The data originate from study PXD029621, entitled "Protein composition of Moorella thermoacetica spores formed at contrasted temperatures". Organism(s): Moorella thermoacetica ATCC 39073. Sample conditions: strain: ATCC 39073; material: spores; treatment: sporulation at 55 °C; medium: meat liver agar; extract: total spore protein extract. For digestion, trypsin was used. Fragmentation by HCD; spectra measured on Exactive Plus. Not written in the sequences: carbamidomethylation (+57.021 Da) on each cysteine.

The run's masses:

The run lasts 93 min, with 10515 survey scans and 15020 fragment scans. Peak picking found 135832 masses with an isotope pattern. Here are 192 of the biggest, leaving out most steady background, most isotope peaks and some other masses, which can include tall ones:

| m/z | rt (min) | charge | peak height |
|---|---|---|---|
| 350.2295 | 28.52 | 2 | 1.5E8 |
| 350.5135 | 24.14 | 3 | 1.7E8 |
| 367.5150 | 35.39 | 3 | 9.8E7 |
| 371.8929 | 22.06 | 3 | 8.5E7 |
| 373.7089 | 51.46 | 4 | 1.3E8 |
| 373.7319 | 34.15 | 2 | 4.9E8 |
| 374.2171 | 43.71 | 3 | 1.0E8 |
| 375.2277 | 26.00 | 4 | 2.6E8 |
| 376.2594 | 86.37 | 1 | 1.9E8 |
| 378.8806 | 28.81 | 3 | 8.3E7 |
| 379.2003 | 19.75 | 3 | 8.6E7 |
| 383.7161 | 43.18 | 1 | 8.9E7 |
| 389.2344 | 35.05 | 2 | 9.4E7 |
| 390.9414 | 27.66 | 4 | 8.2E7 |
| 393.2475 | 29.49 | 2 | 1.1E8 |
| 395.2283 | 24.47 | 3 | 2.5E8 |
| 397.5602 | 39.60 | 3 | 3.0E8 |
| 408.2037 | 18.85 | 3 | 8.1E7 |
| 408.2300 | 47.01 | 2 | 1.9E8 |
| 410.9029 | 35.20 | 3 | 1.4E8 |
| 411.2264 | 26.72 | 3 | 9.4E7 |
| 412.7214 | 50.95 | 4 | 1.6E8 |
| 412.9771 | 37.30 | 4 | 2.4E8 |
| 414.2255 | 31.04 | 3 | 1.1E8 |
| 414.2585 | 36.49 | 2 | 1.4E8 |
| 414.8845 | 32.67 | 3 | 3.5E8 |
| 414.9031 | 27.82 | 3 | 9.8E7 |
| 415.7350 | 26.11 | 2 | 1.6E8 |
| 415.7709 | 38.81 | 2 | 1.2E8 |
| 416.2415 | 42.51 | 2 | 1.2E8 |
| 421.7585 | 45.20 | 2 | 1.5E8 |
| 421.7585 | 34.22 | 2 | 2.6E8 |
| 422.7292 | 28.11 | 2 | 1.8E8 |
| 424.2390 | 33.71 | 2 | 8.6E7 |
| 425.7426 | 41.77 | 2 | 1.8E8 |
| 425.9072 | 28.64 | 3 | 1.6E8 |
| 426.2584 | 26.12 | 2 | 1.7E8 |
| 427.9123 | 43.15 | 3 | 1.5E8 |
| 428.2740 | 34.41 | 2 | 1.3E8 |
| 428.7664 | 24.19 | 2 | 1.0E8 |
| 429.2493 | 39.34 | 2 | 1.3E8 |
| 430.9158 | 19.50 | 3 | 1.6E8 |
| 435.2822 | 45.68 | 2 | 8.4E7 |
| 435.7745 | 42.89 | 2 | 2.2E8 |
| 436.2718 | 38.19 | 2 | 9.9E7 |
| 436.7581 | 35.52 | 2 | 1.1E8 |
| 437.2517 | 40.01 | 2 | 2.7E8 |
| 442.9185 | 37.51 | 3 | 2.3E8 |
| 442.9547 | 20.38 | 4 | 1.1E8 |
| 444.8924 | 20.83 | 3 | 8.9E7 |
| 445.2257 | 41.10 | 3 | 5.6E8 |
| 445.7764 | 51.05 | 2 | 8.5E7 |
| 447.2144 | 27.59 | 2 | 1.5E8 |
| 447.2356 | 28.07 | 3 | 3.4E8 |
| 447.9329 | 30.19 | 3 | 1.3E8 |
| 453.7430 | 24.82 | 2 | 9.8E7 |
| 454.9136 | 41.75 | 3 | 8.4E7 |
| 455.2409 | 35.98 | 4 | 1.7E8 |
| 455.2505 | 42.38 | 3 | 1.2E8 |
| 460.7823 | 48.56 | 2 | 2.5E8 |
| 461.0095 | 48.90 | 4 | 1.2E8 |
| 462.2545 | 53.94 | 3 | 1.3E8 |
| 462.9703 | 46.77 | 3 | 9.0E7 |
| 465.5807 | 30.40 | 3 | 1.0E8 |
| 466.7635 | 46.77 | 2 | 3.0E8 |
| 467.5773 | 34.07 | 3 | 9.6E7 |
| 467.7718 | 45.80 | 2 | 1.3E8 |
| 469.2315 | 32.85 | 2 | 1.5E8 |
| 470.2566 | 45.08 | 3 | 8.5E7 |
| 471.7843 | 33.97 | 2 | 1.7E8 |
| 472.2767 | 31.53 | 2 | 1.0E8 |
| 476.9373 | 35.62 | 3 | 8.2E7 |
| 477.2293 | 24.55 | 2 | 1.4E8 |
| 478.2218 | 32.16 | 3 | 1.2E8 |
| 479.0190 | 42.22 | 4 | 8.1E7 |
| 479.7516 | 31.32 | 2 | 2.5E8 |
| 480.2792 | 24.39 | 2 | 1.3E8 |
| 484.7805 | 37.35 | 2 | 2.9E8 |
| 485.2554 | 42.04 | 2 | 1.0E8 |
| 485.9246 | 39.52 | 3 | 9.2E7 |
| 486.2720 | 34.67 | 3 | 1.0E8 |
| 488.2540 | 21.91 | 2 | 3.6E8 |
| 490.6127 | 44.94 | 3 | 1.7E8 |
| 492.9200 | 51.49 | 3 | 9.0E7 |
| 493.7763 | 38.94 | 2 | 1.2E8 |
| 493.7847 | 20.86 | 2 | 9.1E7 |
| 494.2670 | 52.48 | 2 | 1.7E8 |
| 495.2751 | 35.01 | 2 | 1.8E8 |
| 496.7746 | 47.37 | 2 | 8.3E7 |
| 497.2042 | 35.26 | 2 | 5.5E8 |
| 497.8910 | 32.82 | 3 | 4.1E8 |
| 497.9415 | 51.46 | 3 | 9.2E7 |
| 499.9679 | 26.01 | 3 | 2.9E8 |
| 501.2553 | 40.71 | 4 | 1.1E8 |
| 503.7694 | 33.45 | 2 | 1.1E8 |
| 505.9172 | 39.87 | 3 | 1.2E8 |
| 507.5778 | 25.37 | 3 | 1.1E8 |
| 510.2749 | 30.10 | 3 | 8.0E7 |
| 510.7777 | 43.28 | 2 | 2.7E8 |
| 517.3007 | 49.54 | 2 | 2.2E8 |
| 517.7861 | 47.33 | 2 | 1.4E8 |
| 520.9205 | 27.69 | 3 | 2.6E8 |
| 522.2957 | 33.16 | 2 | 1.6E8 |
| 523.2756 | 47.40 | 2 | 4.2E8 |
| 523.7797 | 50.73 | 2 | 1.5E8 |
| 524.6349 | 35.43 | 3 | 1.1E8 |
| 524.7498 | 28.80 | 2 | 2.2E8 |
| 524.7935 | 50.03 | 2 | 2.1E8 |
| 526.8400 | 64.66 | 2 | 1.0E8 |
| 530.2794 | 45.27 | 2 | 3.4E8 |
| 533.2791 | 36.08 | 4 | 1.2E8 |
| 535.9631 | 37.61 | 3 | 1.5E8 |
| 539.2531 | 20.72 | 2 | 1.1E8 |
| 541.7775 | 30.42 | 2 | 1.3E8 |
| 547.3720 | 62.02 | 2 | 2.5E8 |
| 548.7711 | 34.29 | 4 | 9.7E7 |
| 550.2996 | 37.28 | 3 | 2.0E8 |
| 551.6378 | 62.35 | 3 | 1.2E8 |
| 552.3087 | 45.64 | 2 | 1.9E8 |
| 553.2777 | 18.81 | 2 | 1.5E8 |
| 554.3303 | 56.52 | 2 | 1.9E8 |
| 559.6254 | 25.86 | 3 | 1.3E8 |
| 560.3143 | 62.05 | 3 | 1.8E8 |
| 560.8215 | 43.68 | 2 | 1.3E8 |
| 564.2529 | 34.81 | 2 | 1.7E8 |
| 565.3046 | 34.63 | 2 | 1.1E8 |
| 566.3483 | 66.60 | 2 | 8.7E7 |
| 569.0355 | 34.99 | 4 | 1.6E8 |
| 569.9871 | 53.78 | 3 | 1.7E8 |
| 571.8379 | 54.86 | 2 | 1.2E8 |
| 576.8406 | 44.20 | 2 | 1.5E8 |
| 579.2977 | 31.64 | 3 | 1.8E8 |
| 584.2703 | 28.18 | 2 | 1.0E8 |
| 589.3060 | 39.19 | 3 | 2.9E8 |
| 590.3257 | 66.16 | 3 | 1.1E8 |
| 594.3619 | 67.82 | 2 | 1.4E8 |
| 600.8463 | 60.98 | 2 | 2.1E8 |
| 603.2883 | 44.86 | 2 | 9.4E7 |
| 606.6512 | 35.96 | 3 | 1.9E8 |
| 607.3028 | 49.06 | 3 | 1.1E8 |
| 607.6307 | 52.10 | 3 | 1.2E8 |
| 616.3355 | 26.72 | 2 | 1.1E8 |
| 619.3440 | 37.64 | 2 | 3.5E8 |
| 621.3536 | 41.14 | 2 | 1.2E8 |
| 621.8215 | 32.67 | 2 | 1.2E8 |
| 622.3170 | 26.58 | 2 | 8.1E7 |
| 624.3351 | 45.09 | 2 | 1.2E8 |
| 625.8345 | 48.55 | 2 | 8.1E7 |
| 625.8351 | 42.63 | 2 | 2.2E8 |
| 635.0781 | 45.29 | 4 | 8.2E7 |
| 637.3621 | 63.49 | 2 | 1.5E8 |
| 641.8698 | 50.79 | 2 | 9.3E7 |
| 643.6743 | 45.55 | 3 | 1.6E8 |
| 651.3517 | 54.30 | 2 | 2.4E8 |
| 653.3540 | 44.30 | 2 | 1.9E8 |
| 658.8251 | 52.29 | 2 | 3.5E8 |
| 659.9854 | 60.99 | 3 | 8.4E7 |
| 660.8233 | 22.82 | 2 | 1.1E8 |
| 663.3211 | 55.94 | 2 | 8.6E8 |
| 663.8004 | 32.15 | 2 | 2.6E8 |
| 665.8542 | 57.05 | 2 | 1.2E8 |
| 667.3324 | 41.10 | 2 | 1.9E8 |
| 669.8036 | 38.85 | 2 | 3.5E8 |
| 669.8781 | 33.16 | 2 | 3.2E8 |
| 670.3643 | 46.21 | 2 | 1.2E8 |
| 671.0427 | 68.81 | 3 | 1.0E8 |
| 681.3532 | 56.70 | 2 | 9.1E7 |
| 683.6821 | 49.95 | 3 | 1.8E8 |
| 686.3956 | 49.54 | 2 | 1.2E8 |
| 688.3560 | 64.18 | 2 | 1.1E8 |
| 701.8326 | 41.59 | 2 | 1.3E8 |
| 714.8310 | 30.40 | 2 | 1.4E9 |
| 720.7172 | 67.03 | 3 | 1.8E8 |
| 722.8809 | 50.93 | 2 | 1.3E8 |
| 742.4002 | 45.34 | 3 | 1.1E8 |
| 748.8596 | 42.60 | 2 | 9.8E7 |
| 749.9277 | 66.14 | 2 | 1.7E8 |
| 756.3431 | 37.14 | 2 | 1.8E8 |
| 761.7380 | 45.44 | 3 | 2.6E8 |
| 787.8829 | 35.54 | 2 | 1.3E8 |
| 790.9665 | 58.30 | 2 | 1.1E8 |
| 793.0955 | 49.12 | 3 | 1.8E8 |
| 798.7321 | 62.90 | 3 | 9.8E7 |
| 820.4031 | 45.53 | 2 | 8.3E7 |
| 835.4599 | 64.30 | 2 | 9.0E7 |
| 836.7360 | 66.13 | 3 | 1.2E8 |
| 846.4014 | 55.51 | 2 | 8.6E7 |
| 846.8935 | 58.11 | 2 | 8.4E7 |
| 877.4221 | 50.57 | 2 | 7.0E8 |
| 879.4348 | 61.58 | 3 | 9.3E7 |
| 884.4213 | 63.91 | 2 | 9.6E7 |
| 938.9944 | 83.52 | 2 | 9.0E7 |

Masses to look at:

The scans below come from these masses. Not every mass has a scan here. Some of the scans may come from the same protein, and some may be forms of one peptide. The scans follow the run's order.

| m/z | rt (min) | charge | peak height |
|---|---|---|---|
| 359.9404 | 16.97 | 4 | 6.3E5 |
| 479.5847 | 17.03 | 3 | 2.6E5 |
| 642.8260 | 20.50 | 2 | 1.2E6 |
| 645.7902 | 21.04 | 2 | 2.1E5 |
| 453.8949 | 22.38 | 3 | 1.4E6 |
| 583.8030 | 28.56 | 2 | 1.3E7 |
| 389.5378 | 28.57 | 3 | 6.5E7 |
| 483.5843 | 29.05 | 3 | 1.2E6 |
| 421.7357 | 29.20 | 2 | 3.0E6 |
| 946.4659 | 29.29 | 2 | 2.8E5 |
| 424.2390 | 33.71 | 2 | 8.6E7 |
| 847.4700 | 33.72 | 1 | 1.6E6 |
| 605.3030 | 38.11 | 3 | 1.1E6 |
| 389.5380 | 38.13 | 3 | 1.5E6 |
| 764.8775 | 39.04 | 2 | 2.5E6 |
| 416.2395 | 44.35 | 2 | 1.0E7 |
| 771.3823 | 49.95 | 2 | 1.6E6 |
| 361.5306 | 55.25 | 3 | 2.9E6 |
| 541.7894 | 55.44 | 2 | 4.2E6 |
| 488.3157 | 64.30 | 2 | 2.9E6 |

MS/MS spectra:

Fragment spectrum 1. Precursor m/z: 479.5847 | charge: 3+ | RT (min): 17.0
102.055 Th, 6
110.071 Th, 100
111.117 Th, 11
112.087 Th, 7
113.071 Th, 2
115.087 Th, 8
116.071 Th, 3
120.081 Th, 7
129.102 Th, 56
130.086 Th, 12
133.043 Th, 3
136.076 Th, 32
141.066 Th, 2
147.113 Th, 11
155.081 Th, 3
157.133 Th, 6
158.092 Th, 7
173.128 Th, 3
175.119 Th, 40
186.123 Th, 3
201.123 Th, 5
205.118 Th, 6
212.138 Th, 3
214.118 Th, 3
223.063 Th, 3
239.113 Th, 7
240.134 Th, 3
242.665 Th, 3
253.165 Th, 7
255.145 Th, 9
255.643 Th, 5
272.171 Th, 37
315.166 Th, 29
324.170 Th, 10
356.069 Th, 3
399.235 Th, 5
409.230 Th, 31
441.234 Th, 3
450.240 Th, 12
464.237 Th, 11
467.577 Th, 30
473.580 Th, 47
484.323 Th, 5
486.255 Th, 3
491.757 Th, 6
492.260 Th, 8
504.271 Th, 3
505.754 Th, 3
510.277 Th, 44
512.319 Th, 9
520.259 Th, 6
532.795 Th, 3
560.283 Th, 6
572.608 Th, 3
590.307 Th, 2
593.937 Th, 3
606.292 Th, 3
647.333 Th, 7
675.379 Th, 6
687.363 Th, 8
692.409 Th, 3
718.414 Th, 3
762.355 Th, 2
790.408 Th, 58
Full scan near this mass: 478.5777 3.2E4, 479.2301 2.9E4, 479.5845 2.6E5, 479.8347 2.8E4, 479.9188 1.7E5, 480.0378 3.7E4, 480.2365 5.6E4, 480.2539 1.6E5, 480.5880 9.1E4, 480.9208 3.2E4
Putative IDs: {"IREIYDHTHPR": "secure"}
From: Tyrosine recombinase XerD (xerD, Q2RIC9)
Matched peaks: 102.055 = imm E, 110.071 = imm H, 112.087 = imm R-NH3, 136.076 = imm Y, 158.092 = y1-NH3, 175.119 = y1, 205.118 = y3^2, 239.113 = internal-HT, 253.165 = b2-NH3, 255.145 = y2-NH3, 255.643 = y4^2, 272.171 = y2, 315.166 = y5-H2O^2, 324.170 = y5^2, 399.235 = b3, 409.230 = y3, 464.237 = b7^2, 473.580 = p-H2O^3, 484.323 = a4, 505.754 = b8-H2O^2, 510.277 = y4, 512.319 = b4, 647.333 = y5, 675.379 = b5, 762.355 = y6, 790.408 = b6

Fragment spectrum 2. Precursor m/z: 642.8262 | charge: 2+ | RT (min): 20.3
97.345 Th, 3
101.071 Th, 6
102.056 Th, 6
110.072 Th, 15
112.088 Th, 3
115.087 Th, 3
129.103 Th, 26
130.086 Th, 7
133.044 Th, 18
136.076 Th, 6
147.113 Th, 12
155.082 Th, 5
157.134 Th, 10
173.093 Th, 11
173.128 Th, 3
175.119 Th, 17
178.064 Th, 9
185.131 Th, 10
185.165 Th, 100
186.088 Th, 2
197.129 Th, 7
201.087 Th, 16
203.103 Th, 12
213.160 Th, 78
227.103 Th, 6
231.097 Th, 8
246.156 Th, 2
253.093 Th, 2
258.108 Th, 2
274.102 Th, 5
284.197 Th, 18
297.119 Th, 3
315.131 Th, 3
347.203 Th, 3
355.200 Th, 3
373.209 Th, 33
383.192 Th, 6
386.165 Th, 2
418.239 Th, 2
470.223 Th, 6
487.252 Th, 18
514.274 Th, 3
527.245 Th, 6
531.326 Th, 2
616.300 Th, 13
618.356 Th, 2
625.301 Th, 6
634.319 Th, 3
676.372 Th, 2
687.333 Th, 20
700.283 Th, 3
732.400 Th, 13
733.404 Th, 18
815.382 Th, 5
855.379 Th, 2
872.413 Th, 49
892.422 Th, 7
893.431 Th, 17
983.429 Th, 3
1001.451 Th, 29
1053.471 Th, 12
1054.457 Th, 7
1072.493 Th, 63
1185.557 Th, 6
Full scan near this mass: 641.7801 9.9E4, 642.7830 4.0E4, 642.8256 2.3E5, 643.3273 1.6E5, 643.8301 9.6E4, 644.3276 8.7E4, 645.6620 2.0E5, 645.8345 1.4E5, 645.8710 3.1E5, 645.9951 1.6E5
Putative IDs: {"VLAEGQAENPEK": "secure"}
From: RQC P-site tRNA stabilizing factor (rqcP, Q2RMB4)
Matched peaks: 101.071 = imm Q, 102.056 = imm E, 129.103 = y1-H2O, 130.086 = y1-NH3, 147.113 = y1, 157.134 = internal-LA-CO, 173.093 = internal-AE-CO, 185.131 = internal-LA, 185.165 = a2, 186.088 = internal-GQ, 201.087 = internal-AE, 213.160 = b2, 227.103 = internal-PE, 258.108 = internal-AEG, 284.197 = b3, 297.119 = internal-EGQ-H2O, 315.131 = internal-EGQ, 355.200 = y3-H2O, 373.209 = y3, 386.165 = internal-AEGQ, 470.223 = y4-NH3, 487.252 = y4, 616.300 = y5, 634.319 = p-NH3^2, 687.333 = y6, 855.379 = y8-NH3, 872.413 = y8, 1001.451 = y9, 1072.493 = y10

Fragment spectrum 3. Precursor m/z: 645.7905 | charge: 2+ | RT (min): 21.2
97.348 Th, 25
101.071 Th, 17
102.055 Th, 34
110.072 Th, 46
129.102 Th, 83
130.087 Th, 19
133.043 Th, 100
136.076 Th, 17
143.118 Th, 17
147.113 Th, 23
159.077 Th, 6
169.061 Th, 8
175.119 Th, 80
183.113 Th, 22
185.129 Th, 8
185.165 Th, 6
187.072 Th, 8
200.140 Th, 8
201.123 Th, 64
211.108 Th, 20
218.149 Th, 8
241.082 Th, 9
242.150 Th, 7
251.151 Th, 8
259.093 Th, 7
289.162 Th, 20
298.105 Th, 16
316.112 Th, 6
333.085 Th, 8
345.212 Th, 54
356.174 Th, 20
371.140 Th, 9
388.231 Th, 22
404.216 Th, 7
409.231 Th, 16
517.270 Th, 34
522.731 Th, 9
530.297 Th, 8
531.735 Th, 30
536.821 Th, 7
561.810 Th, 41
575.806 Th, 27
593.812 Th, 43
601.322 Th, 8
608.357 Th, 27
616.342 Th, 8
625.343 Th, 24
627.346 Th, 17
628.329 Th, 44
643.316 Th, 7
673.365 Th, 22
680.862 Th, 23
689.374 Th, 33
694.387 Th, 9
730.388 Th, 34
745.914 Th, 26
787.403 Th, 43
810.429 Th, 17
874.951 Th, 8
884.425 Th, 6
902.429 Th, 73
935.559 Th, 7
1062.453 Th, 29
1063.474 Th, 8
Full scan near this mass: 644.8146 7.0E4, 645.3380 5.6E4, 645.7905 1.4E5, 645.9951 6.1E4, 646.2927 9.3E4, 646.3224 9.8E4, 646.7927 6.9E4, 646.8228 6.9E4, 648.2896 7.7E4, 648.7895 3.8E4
Putative IDs: {"EVCDGGGVEVNR": "secure"}
From: RQC P-site tRNA stabilizing factor (rqcP, Q2RMB4)
Matched peaks: 102.055 = a1, 133.043 = imm C(cam), 175.119 = y1, 201.123 = a2, 211.108 = b2-H2O, 289.162 = y2, 333.085 = internal-CDG, 371.140 = b3-H2O, 388.231 = y3, 517.270 = y4, 522.731 = y10-H2O^2, 531.735 = y10^2, 616.342 = y5, 673.365 = y6, 730.388 = y7, 787.403 = y8, 884.425 = y9-H2O, 902.429 = y9, 1062.453 = y10

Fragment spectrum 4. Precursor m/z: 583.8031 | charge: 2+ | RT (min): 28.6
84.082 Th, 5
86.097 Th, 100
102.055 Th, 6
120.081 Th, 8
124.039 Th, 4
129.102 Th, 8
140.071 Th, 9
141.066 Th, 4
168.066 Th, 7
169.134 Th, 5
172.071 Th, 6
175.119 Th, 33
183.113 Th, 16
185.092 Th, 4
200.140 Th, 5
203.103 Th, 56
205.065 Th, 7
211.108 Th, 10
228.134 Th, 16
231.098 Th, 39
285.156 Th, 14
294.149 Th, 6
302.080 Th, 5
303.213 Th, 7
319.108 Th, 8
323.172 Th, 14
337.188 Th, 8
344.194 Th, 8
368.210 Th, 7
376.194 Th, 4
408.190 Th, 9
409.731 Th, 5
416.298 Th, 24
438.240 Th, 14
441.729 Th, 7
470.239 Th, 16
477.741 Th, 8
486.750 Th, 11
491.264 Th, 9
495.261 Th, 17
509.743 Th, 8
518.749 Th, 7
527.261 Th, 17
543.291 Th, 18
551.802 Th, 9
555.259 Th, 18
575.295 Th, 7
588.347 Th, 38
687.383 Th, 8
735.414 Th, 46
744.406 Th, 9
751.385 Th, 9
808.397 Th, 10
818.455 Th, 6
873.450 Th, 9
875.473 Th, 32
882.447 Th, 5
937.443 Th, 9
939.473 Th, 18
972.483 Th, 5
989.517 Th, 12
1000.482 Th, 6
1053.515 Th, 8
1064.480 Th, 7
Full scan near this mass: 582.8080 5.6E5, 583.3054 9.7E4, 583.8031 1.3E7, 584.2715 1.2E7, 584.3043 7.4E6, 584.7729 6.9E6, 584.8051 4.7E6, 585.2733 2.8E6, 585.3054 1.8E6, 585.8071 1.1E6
Putative IDs: {"INGM(ox)FGDIKR": "secure"}
From: 5-methyltetrahydrofolate:corrinoid/iron-sulfur protein co-methyltransferase (acsE, Q46389)
Matched peaks: 84.082 = imm K-NH3, 86.097 = imm L/I, 120.081 = imm F, 172.071 = internal-NG, 175.119 = y1, 200.140 = a2, 205.065 = internal-GM(ox), 211.108 = b2-NH3, 228.134 = b2, 285.156 = b3, 303.213 = y2, 319.108 = internal-NGM(ox), 368.210 = y6^2, 409.731 = y7-CH4SO^2, 416.298 = y3, 438.240 = y8-CH4SO^2, 441.729 = y7^2, 470.239 = y8^2, 495.261 = y9-CH4SO^2, 518.749 = y9-NH3^2, 527.261 = y9^2, 551.802 = p-CH4SO^2, 575.295 = p-NH3^2, 588.347 = y5, 735.414 = y6, 818.455 = y7-CH4SO, 875.473 = y8-CH4SO, 882.447 = y7, 939.473 = y8, 989.517 = y9-CH4SO, 1053.515 = y9
Probably co-isolated: TEEGPVFNM(ox)K (2+), giving 231.098 = b2, 294.149 = y2, 408.190 = y3, 555.259 = y4, 751.385 = y6, 808.397 = y7, 937.443 = y8

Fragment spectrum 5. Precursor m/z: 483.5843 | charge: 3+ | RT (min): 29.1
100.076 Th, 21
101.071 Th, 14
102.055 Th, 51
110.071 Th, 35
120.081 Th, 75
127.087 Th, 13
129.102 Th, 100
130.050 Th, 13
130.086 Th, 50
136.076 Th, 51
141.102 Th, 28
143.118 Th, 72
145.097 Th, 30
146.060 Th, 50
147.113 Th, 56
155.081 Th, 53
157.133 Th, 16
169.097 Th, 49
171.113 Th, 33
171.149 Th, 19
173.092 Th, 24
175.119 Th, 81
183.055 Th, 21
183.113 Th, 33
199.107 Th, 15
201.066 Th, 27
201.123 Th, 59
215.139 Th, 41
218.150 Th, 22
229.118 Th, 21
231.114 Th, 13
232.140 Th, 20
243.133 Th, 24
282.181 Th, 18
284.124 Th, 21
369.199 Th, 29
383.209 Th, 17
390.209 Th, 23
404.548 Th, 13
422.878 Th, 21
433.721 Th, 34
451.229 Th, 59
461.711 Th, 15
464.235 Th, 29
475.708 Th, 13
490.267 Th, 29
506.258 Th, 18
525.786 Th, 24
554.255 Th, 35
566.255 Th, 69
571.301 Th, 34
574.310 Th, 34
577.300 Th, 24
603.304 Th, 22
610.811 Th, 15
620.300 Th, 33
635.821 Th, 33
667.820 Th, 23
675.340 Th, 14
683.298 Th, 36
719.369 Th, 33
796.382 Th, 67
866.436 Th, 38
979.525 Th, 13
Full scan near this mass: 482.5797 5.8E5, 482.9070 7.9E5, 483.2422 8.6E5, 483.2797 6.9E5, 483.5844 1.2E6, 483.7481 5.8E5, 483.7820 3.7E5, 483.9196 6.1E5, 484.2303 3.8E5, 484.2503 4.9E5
Putative IDs: {"ATEPALFVNHHGR": "secure"}
From: Tyrosine recombinase XerD (xerD, Q2RIC9)
Matched peaks: 102.055 = imm E, 110.071 = imm H, 120.081 = imm F, 145.097 = a2, 155.081 = b2-H2O, 173.092 = b2, 175.119 = y1, 232.140 = y2, 282.181 = internal-PAL, 284.124 = b3-H2O, 369.199 = y3, 383.209 = y10^3, 433.721 = y7^2, 490.267 = y8^2, 506.258 = y4, 525.786 = y9^2, 574.310 = y10^2, 620.300 = y5, 719.369 = y6, 866.436 = y7, 979.525 = y8

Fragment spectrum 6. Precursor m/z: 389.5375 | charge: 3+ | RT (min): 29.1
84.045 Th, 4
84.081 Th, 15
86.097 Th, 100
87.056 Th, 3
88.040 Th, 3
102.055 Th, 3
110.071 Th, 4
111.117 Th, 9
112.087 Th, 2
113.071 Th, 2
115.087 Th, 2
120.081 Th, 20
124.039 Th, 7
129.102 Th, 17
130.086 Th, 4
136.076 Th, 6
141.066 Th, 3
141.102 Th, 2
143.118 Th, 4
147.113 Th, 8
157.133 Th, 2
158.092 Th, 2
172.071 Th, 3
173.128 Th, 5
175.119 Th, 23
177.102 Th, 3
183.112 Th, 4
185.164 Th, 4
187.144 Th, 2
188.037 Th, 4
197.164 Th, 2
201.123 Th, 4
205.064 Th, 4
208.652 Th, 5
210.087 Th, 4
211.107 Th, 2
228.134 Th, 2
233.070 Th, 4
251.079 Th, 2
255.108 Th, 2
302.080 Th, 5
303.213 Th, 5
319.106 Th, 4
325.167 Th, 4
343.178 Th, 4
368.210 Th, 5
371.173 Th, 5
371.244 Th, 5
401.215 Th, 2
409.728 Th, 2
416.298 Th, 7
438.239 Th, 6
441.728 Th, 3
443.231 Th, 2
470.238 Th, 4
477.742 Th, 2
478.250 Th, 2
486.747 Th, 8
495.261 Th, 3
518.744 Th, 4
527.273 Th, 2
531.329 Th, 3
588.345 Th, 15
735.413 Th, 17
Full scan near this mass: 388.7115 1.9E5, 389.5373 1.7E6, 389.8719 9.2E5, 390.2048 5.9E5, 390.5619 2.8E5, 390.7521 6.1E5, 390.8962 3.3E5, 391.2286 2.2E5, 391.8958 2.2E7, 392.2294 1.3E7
Same neutral mass as scan 4, at another charge. Recurring here: scan 4's y1, y2, y3, y5, y6, y6^2, y7^2 and y8^2.
Putative IDs: {"INGM(ox)FGDIKR": "secure"}
From: 5-methyltetrahydrofolate:corrinoid/iron-sulfur protein co-methyltransferase (acsE, Q46389)
Matched peaks: 84.081 = imm K-NH3, 86.097 = imm L/I, 87.056 = imm N, 88.040 = imm D, 112.087 = imm R-NH3, 120.081 = imm F, 158.092 = y1-NH3, 172.071 = internal-NG, 175.119 = y1, 205.064 = internal-GM(ox), 208.652 = y3^2, 211.107 = b2-NH3, 228.134 = b2, 303.213 = y2, 319.106 = internal-NGM(ox), 368.210 = y6^2, 409.728 = y7-CH4SO^2, 416.298 = y3, 438.239 = y8-CH4SO^2, 441.728 = y7^2, 470.238 = y8^2, 518.744 = y9-NH3^2, 531.329 = y4, 588.345 = y5, 735.413 = y6

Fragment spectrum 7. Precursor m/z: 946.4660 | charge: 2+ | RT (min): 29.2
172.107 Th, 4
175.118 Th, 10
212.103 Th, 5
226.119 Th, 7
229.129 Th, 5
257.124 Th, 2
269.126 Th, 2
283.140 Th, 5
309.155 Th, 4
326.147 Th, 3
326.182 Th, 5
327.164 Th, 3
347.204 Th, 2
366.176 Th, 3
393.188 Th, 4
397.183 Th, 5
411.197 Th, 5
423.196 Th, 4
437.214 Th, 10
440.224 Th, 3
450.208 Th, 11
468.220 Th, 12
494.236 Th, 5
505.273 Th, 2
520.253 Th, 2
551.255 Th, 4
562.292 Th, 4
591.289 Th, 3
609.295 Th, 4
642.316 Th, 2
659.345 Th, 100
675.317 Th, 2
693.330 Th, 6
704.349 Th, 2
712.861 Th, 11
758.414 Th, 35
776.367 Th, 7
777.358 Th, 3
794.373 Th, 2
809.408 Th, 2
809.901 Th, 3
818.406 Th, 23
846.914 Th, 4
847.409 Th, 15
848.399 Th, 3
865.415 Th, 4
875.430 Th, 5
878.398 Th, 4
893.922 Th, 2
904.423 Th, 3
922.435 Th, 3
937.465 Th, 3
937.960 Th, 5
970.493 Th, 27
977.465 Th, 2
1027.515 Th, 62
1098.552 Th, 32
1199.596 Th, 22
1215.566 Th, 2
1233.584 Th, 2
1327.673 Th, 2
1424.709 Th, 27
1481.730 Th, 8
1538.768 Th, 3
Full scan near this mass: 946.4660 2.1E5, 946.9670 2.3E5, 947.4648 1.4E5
Putative IDs: {"AAGGPGGPQTAGPDVPGGTTAR": "secure"}
From: DNA-3-methyladenine glycosylase III (Moth_1560, Q2RI70)
Matched peaks: 172.107 = a3, 175.118 = y1, 212.103 = internal-GGP, 226.119 = internal-PQ, 229.129 = y2-NH3, 257.124 = b4, 269.126 = internal-GGPG, 283.140 = internal-GPQ, 309.155 = internal-PGGP, 327.164 = internal-PQT, 347.204 = y3, 393.188 = b6-H2O, 411.197 = b6, 437.214 = internal-PGGPQ, 440.224 = a7, 450.208 = b7-H2O, 468.220 = b7, 505.273 = y5, 562.292 = y6, 642.316 = y7-NH3, 659.345 = y7, 675.317 = b9-H2O, 693.330 = b9, 704.349 = y15-NH3^2, 712.861 = y15^2, 758.414 = y8, 776.367 = b10-H2O, 777.358 = b10-NH3, 794.373 = b10, 809.408 = y18-H2O^2, 818.406 = y18^2, 846.914 = y19^2, 847.409 = b11-H2O, 865.415 = b11, 875.430 = y20^2, 904.423 = b12-H2O, 922.435 = b12, 937.465 = p-H2O^2, 937.960 = p-NH3^2, 970.493 = y10, 1027.515 = y11, 1098.552 = y12, 1199.596 = y13, 1215.566 = b15-H2O, 1233.584 = b15, 1424.709 = y15, 1481.730 = y16

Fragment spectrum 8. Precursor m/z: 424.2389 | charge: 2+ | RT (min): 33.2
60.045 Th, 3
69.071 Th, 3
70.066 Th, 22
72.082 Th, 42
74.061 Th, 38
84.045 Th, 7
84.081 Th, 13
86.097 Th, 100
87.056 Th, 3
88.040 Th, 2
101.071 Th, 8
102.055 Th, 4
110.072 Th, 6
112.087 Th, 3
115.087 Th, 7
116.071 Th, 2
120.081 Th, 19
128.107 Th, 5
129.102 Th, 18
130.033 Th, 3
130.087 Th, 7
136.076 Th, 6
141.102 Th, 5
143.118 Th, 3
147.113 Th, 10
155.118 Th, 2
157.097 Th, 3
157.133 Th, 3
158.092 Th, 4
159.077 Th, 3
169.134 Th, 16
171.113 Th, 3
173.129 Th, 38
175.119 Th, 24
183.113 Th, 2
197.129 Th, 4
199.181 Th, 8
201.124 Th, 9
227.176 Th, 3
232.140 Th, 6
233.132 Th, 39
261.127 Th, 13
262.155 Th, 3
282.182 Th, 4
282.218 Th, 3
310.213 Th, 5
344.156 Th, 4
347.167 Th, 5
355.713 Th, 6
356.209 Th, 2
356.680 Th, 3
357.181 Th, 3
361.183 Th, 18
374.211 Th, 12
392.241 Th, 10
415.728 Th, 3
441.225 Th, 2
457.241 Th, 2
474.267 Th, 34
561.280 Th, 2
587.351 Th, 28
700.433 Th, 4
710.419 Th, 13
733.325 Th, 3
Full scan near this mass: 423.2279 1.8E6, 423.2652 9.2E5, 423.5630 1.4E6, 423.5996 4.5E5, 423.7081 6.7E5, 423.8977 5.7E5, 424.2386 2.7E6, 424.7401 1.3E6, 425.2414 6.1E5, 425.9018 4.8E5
Putative IDs: {"M(ox)LIIGER": "secure"}
From: 5-methyltetrahydrofolate:corrinoid/iron-sulfur protein co-methyltransferase (acsE, Q46389)
Matched peaks: 84.045 = imm E-H2O, 86.097 = imm L/I, 102.055 = imm E, 112.087 = imm R-NH3, 143.118 = internal-IG-CO, 158.092 = y1-NH3, 171.113 = internal-IG, 175.119 = y1, 197.129 = b2-CH4SO, 199.181 = internal-LI-CO, 227.176 = internal-LI, 233.132 = a2, 261.127 = b2, 310.213 = b3-CH4SO, 344.156 = y3-NH3, 361.183 = y3, 374.211 = b3, 392.241 = p-CH4SO^2, 415.728 = p-NH3^2, 457.241 = y4-NH3, 474.267 = y4, 587.351 = y5, 700.433 = y6

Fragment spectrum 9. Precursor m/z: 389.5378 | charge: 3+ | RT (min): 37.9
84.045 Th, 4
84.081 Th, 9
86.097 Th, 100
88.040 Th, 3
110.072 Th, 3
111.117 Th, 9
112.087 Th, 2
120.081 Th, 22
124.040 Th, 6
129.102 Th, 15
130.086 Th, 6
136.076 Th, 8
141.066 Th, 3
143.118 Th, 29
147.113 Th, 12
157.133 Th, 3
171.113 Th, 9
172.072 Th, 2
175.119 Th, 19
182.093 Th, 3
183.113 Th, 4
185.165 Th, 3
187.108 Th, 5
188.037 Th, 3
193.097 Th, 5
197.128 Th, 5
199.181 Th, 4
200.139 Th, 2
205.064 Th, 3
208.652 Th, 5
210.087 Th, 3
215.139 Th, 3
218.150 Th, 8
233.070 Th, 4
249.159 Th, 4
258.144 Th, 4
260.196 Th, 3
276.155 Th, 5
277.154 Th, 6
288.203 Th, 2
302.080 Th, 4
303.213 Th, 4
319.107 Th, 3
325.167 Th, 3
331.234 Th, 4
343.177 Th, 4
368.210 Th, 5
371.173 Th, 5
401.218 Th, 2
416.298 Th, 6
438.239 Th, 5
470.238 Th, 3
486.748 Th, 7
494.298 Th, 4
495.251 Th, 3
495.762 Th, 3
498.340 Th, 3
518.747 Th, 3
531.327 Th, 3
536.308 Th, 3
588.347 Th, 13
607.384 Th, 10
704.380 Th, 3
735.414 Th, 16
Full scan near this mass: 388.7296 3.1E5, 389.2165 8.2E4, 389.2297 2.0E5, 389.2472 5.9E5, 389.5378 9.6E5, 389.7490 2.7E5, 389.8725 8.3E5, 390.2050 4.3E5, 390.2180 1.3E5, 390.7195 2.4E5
The same neutral mass as scan 4, in a different charge state, but 9 min later. Recurring here: that scan's y1, y2, y3, y5, y6, y6^2 and y8^2.
Putative IDs: {"INGM(ox)FGDIKR": "secure"}
From: 5-methyltetrahydrofolate:corrinoid/iron-sulfur protein co-methyltransferase (acsE, Q46389)
Matched peaks: 84.081 = imm K-NH3, 86.097 = imm L/I, 88.040 = imm D, 112.087 = imm R-NH3, 120.081 = imm F, 172.072 = internal-NG, 175.119 = y1, 200.139 = a2, 205.064 = internal-GM(ox), 208.652 = y3^2, 303.213 = y2, 319.107 = internal-NGM(ox), 368.210 = y6^2, 416.298 = y3, 438.239 = y8-CH4SO^2, 470.238 = y8^2, 518.747 = y9-NH3^2, 531.327 = y4, 588.347 = y5, 735.414 = y6

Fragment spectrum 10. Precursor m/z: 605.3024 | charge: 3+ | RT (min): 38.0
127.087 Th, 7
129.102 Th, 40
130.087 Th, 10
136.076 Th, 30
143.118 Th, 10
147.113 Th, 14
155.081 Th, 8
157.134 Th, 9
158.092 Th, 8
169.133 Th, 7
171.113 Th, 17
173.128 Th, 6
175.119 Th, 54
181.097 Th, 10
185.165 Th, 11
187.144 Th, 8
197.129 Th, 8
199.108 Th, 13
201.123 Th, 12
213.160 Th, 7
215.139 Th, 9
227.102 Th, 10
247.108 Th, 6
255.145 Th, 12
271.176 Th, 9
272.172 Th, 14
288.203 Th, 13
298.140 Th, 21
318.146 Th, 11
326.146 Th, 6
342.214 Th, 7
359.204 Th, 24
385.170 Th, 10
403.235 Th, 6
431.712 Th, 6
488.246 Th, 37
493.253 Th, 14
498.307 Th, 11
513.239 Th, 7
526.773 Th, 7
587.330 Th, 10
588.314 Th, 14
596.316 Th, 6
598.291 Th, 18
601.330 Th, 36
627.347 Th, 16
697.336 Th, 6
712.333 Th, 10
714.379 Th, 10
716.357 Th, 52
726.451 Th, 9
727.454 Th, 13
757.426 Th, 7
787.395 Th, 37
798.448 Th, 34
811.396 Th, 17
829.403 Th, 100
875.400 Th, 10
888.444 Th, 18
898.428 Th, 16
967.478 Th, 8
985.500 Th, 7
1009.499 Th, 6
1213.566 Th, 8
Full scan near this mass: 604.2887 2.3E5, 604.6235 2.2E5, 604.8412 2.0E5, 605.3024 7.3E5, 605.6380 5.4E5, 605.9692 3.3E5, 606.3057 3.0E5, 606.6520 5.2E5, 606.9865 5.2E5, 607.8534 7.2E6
Putative IDs: {"ERLVESDPTADLESPR": "secure"}
From: Tyrosine recombinase XerD (xerD, Q2RIC9)
Matched peaks: 158.092 = y1-NH3, 171.113 = internal-PT-CO, 175.119 = y1, 181.097 = internal-PT-H2O, 185.165 = internal-LV-CO, 199.108 = internal-PT, 213.160 = internal-LV, 255.145 = y2-NH3, 272.172 = y2, 359.204 = y3, 385.170 = internal-DPTA, 488.246 = y4, 493.253 = y9^2, 498.307 = b4, 601.330 = y5, 627.347 = b5, 714.379 = b6, 716.357 = y6, 787.395 = y7, 811.396 = b7-H2O, 829.403 = b7, 888.444 = y8, 967.478 = y9-H2O, 985.500 = y9, 1009.499 = b9-H2O, 1213.566 = b11

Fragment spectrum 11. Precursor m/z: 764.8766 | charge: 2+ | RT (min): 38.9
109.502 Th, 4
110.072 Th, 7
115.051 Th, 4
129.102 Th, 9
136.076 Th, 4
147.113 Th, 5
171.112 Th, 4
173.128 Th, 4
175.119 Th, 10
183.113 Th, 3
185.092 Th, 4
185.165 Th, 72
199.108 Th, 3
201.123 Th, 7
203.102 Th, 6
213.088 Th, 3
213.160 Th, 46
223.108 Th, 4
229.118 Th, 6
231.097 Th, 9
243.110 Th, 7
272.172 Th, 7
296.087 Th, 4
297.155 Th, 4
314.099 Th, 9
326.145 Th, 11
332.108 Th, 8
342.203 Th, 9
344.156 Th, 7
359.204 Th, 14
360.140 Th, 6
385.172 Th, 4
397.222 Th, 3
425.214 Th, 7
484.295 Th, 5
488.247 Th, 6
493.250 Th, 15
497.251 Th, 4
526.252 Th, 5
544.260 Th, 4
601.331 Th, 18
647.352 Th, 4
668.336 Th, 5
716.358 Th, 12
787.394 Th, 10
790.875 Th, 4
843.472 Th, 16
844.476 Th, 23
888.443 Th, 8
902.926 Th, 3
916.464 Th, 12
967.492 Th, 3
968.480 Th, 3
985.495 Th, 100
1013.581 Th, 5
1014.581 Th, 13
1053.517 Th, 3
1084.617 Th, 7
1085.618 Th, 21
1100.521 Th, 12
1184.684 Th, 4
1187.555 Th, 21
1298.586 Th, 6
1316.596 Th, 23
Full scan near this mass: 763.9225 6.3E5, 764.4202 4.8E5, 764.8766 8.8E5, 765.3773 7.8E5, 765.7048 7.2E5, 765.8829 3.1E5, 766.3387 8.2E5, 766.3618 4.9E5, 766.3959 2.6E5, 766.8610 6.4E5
Against scan 10, this peptide measures about 285.15 Da lighter. Shared peaks include that scan's y3, y4, y5, y6, y7, y8, y9 and y9^2. Shifted by that mass: that scan's b4 to 213.160 (b2 here), b5 to 342.203 (b3 here), b7 to 544.260 (b5 here).
Putative IDs: {"LVESDPTADLESPR": "secure"}
From: Tyrosine recombinase XerD (xerD, Q2RIC9)
Matched peaks: 171.112 = internal-PT-CO, 175.119 = y1, 185.092 = internal-SP, 185.165 = a2, 199.108 = internal-PT, 201.123 = internal-VE-CO, 213.088 = internal-DP, 213.160 = b2, 229.118 = internal-VE, 272.172 = y2, 314.099 = internal-ESD-H2O, 332.108 = internal-ESD, 342.203 = b3, 359.204 = y3, 385.172 = internal-DPTA, 488.247 = y4, 493.250 = y9^2, 526.252 = b5-H2O, 544.260 = b5, 601.331 = y5, 716.358 = y6, 787.394 = y7, 888.443 = y8, 967.492 = y9-H2O, 985.495 = y9, 1100.521 = y10, 1187.555 = y11, 1298.586 = y12-H2O, 1316.596 = y12
Probably co-isolated: GGQTVAGIPVYHTVK (2+), giving 115.051 = b2, 147.113 = y1, 243.110 = b3, 344.156 = b4, 647.352 = y5, 843.472 = y7, 1013.581 = y9, 1084.617 = y10

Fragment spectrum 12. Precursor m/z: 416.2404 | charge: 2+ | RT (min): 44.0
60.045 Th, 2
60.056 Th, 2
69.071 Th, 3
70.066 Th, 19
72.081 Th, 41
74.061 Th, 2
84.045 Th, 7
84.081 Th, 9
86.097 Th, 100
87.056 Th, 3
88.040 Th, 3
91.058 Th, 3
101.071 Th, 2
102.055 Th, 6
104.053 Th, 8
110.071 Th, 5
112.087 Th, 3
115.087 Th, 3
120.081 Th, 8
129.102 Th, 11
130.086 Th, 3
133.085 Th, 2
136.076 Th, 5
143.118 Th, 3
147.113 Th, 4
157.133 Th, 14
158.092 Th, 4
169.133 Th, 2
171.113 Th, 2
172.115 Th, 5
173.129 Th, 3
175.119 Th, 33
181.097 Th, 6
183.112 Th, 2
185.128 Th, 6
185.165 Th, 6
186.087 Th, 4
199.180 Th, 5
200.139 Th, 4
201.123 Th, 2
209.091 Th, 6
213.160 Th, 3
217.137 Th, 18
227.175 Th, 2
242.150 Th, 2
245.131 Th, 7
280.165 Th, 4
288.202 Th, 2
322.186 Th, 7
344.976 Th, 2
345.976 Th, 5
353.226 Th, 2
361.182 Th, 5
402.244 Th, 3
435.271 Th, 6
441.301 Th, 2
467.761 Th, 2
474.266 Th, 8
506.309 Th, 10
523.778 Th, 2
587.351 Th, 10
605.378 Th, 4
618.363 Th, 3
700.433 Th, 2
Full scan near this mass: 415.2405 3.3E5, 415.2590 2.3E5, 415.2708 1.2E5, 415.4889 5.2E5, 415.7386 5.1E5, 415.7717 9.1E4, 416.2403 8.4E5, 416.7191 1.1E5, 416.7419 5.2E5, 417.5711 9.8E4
Relative to scan 8, this peptide measures about 16.00 Da lighter. Shared peaks include that scan's y1, y3, y4, y5 and y6. Shifted by that mass: scan 8's b2 to 245.131.
Putative IDs: {"MLIIGER": "probable"}
From: 5-methyltetrahydrofolate:corrinoid/iron-sulfur protein co-methyltransferase (acsE, Q46389)
Matched peaks: 84.045 = imm E-H2O, 86.097 = imm L/I, 102.055 = imm E, 104.053 = imm M, 112.087 = imm R-NH3, 143.118 = internal-IG-CO, 158.092 = y1-NH3, 171.113 = internal-IG, 175.119 = y1, 199.180 = internal-LI-CO, 217.137 = a2, 227.175 = internal-LI, 245.131 = b2, 361.182 = y3, 474.266 = y4, 587.351 = y5, 700.433 = y6

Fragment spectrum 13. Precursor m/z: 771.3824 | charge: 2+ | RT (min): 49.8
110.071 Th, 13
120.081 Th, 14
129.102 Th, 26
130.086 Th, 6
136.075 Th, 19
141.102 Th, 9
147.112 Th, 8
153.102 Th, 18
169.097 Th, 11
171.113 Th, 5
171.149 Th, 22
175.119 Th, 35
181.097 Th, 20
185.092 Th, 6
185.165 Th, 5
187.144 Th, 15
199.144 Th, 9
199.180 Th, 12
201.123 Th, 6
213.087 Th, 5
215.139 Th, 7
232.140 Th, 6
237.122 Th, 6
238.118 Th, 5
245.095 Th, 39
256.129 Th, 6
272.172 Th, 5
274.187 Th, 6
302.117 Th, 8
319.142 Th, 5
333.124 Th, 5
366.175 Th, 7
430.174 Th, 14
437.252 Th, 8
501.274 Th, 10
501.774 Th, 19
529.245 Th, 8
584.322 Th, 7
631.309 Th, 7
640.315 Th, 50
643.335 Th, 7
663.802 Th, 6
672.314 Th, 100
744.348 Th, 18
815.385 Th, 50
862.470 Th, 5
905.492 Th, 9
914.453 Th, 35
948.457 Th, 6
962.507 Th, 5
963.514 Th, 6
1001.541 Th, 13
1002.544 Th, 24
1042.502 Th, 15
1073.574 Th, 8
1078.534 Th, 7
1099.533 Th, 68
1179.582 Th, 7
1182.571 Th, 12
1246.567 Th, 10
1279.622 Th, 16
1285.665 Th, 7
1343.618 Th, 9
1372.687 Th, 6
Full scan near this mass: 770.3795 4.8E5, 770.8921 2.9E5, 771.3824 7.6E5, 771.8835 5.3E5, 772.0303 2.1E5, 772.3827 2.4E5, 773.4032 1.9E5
Putative IDs: {"VVPM(ox)GQVACFYVR": "secure"}
From: Tyrosine recombinase XerD (xerD, Q2RIC9)
Matched peaks: 120.081 = imm F, 136.075 = imm Y, 171.113 = internal-VA, 171.149 = a2, 175.119 = y1, 199.144 = b2, 245.095 = internal-PM(ox), 274.187 = y2, 302.117 = internal-PM(ox)G, 333.124 = internal-M(ox)GQ, 430.174 = internal-PM(ox)GQ, 437.252 = y3, 529.245 = internal-PM(ox)GQV, 584.322 = y4, 640.315 = y11-CH4SO^2, 663.802 = y11-NH3^2, 672.314 = y11^2, 744.348 = y5, 815.385 = y6, 914.453 = y7, 1042.502 = y8, 1099.533 = y9, 1182.571 = y10-CH4SO, 1246.567 = y10, 1279.622 = y11-CH4SO, 1343.618 = y11

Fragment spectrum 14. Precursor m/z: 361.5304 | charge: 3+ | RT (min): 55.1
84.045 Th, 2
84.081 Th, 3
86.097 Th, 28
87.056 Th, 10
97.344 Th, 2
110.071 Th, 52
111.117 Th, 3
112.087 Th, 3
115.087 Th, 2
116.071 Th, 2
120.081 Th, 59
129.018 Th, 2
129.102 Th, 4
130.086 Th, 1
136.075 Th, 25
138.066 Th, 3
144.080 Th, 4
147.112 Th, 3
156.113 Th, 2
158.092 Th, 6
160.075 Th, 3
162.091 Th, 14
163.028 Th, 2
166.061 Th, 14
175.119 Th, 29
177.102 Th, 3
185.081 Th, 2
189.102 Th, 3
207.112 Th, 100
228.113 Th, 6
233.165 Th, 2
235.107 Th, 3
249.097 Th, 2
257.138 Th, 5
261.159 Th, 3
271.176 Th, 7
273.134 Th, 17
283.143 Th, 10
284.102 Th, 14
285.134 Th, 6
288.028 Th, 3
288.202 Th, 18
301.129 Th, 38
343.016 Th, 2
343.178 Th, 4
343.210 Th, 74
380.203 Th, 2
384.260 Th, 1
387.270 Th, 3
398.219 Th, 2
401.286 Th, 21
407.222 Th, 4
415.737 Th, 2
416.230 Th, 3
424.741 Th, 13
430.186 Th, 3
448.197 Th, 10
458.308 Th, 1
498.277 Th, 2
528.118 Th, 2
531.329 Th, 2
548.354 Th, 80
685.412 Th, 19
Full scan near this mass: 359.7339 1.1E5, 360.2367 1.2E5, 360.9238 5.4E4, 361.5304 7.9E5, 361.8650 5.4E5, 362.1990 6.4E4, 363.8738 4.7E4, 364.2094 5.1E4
Putative IDs: {"SFYHFLLR": "secure"}
From: Tyrosine recombinase XerD (xerD, Q2RIC9)
Matched peaks: 86.097 = imm L/I, 110.071 = imm H, 112.087 = imm R-NH3, 120.081 = imm F, 136.075 = imm Y, 158.092 = y1-NH3, 175.119 = y1, 207.112 = a2, 233.165 = internal-FL-CO, 235.107 = b2, 257.138 = internal-HF-CO, 261.159 = internal-FL, 271.176 = y2-NH3, 273.134 = internal-YH-CO, 285.134 = internal-HF, 288.202 = y2, 301.129 = internal-YH, 343.210 = y5^2, 384.260 = y3-NH3, 398.219 = internal-HFL, 401.286 = y3, 416.230 = y6-NH3^2, 424.741 = y6^2, 448.197 = internal-FYH, 498.277 = y7^2, 531.329 = y4-NH3, 548.354 = y4, 685.412 = y5

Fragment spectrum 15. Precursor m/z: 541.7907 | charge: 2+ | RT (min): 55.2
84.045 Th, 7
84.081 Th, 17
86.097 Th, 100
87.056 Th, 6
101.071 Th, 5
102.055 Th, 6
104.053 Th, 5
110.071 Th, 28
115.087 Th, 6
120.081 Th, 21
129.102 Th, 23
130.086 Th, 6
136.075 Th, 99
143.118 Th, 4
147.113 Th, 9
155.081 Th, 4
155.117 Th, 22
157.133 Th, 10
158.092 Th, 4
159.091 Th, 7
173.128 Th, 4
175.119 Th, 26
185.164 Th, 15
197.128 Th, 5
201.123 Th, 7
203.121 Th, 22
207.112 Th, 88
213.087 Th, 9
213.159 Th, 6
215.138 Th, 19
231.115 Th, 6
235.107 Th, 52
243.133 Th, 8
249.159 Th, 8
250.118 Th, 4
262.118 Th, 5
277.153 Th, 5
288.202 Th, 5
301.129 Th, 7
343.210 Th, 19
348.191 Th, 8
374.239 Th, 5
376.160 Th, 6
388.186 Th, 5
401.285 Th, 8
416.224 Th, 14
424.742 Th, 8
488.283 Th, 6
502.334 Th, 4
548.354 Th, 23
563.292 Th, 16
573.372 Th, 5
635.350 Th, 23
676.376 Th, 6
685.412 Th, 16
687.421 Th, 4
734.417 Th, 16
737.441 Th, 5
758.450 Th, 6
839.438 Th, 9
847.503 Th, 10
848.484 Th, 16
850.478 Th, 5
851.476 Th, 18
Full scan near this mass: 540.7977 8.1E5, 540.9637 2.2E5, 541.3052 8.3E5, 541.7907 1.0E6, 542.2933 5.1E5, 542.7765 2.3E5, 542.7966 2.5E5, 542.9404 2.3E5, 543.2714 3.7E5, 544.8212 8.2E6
The same neutral mass as scan 14, at another charge and at about the same time. The peaks in common include that scan's b2, y1, y2, y3, y4, y5, y5^2 and y6^2.
Putative IDs: {"SFYHFLLR": "secure"}
From: Tyrosine recombinase XerD (xerD, Q2RIC9)
Matched peaks: 86.097 = imm L/I, 110.071 = imm H, 120.081 = imm F, 136.075 = imm Y, 158.092 = y1-NH3, 175.119 = y1, 207.112 = a2, 235.107 = b2, 288.202 = y2, 301.129 = internal-YH, 343.210 = y5^2, 401.285 = y3, 416.224 = y6-NH3^2, 424.742 = y6^2, 548.354 = y4, 685.412 = y5

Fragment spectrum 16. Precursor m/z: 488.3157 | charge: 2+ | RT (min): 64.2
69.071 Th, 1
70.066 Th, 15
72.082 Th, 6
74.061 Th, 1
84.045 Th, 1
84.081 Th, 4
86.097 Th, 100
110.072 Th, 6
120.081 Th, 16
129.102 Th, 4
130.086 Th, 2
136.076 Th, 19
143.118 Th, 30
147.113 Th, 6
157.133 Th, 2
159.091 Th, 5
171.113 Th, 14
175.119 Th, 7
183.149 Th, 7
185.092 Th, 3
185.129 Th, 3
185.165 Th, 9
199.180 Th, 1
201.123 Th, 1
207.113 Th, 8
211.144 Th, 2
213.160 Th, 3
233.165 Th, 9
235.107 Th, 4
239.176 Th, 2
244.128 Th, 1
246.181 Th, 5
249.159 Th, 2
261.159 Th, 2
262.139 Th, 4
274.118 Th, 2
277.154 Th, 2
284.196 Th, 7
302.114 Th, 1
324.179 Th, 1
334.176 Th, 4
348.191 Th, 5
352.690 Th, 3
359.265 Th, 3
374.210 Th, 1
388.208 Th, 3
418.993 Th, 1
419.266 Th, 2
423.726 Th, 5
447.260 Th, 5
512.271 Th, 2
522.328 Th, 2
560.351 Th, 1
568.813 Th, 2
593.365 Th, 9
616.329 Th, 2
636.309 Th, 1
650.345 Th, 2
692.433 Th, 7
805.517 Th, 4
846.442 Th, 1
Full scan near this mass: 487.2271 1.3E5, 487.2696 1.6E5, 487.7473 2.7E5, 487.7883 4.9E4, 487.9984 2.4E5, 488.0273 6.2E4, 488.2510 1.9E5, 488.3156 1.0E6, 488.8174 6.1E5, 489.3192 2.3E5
Putative IDs: {"GLLVAYLVK": "secure"}
From: Tyrosine recombinase XerD (xerD, Q2RIC9)
Matched peaks: 72.082 = imm V, 84.081 = imm K-NH3, 86.097 = imm L/I, 129.102 = y1-H2O, 130.086 = y1-NH3, 136.076 = imm Y, 143.118 = a2, 147.113 = y1, 171.113 = b2, 185.165 = internal-LV-CO, 207.113 = internal-AY-CO, 213.160 = internal-LV, 235.107 = internal-AY, 246.181 = y2, 249.159 = internal-YL-CO, 277.154 = internal-YL, 284.196 = b3, 334.176 = internal-VAY, 348.191 = internal-AYL, 359.265 = y3, 447.260 = internal-LVAY, 522.328 = y4, 593.365 = y5, 692.433 = y6, 805.517 = y7

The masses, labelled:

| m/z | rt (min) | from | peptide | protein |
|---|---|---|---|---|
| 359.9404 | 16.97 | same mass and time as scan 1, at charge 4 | IREIYDHTHPR | xerD |
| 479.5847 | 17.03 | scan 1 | IREIYDHTHPR | xerD |
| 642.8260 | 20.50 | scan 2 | VLAEGQAENPEK | rqcP |
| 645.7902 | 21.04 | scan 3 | EVCDGGGVEVNR | rqcP |
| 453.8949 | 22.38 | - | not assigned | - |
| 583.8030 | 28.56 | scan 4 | INGM(ox)FGDIKR | acsE |
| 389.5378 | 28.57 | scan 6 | INGM(ox)FGDIKR | acsE |
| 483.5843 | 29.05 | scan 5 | ATEPALFVNHHGR | xerD |
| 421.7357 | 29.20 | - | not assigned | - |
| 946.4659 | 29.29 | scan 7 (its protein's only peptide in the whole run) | AAGGPGGPQTAGPDVPGGTTAR | DNA-3-methyladenine glycosylase III (Q2RI70) (rests on one peptide) |
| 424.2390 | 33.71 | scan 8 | M(ox)LIIGER | acsE |
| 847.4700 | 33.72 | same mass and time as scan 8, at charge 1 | M(ox)LIIGER | acsE |
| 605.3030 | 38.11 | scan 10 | ERLVESDPTADLESPR | xerD |
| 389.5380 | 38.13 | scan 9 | INGM(ox)FGDIKR | acsE |
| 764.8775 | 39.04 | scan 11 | LVESDPTADLESPR | xerD |
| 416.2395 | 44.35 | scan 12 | MLIIGER | acsE |
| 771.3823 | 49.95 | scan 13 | VVPM(ox)GQVACFYVR | xerD |
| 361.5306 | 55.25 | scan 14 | SFYHFLLR | xerD |
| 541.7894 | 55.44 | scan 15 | SFYHFLLR | xerD |
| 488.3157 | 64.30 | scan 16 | GLLVAYLVK | xerD |

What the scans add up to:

- Scans 1, 5, 10, 11, 13, 14, 15 and 16: 7 peptides of Tyrosine recombinase XerD (xerD, Q2RIC9). These scans cover residues 51-59, 79-102, 176-188, 202-214 and 284-294 of its 295 residues.
- Scans 2 and 3: 2 peptides of RQC P-site tRNA stabilizing factor (rqcP, Q2RMB4). These scans cover residues 21-32 and 78-89 of its 89 residues.
- Scans 4, 6, 8, 9 and 12: 2 peptides of 5-methyltetrahydrofolate:corrinoid/iron-sulfur protein co-methyltransferase (acsE, Q46389). These scans cover residues 1-17 of its 262 residues.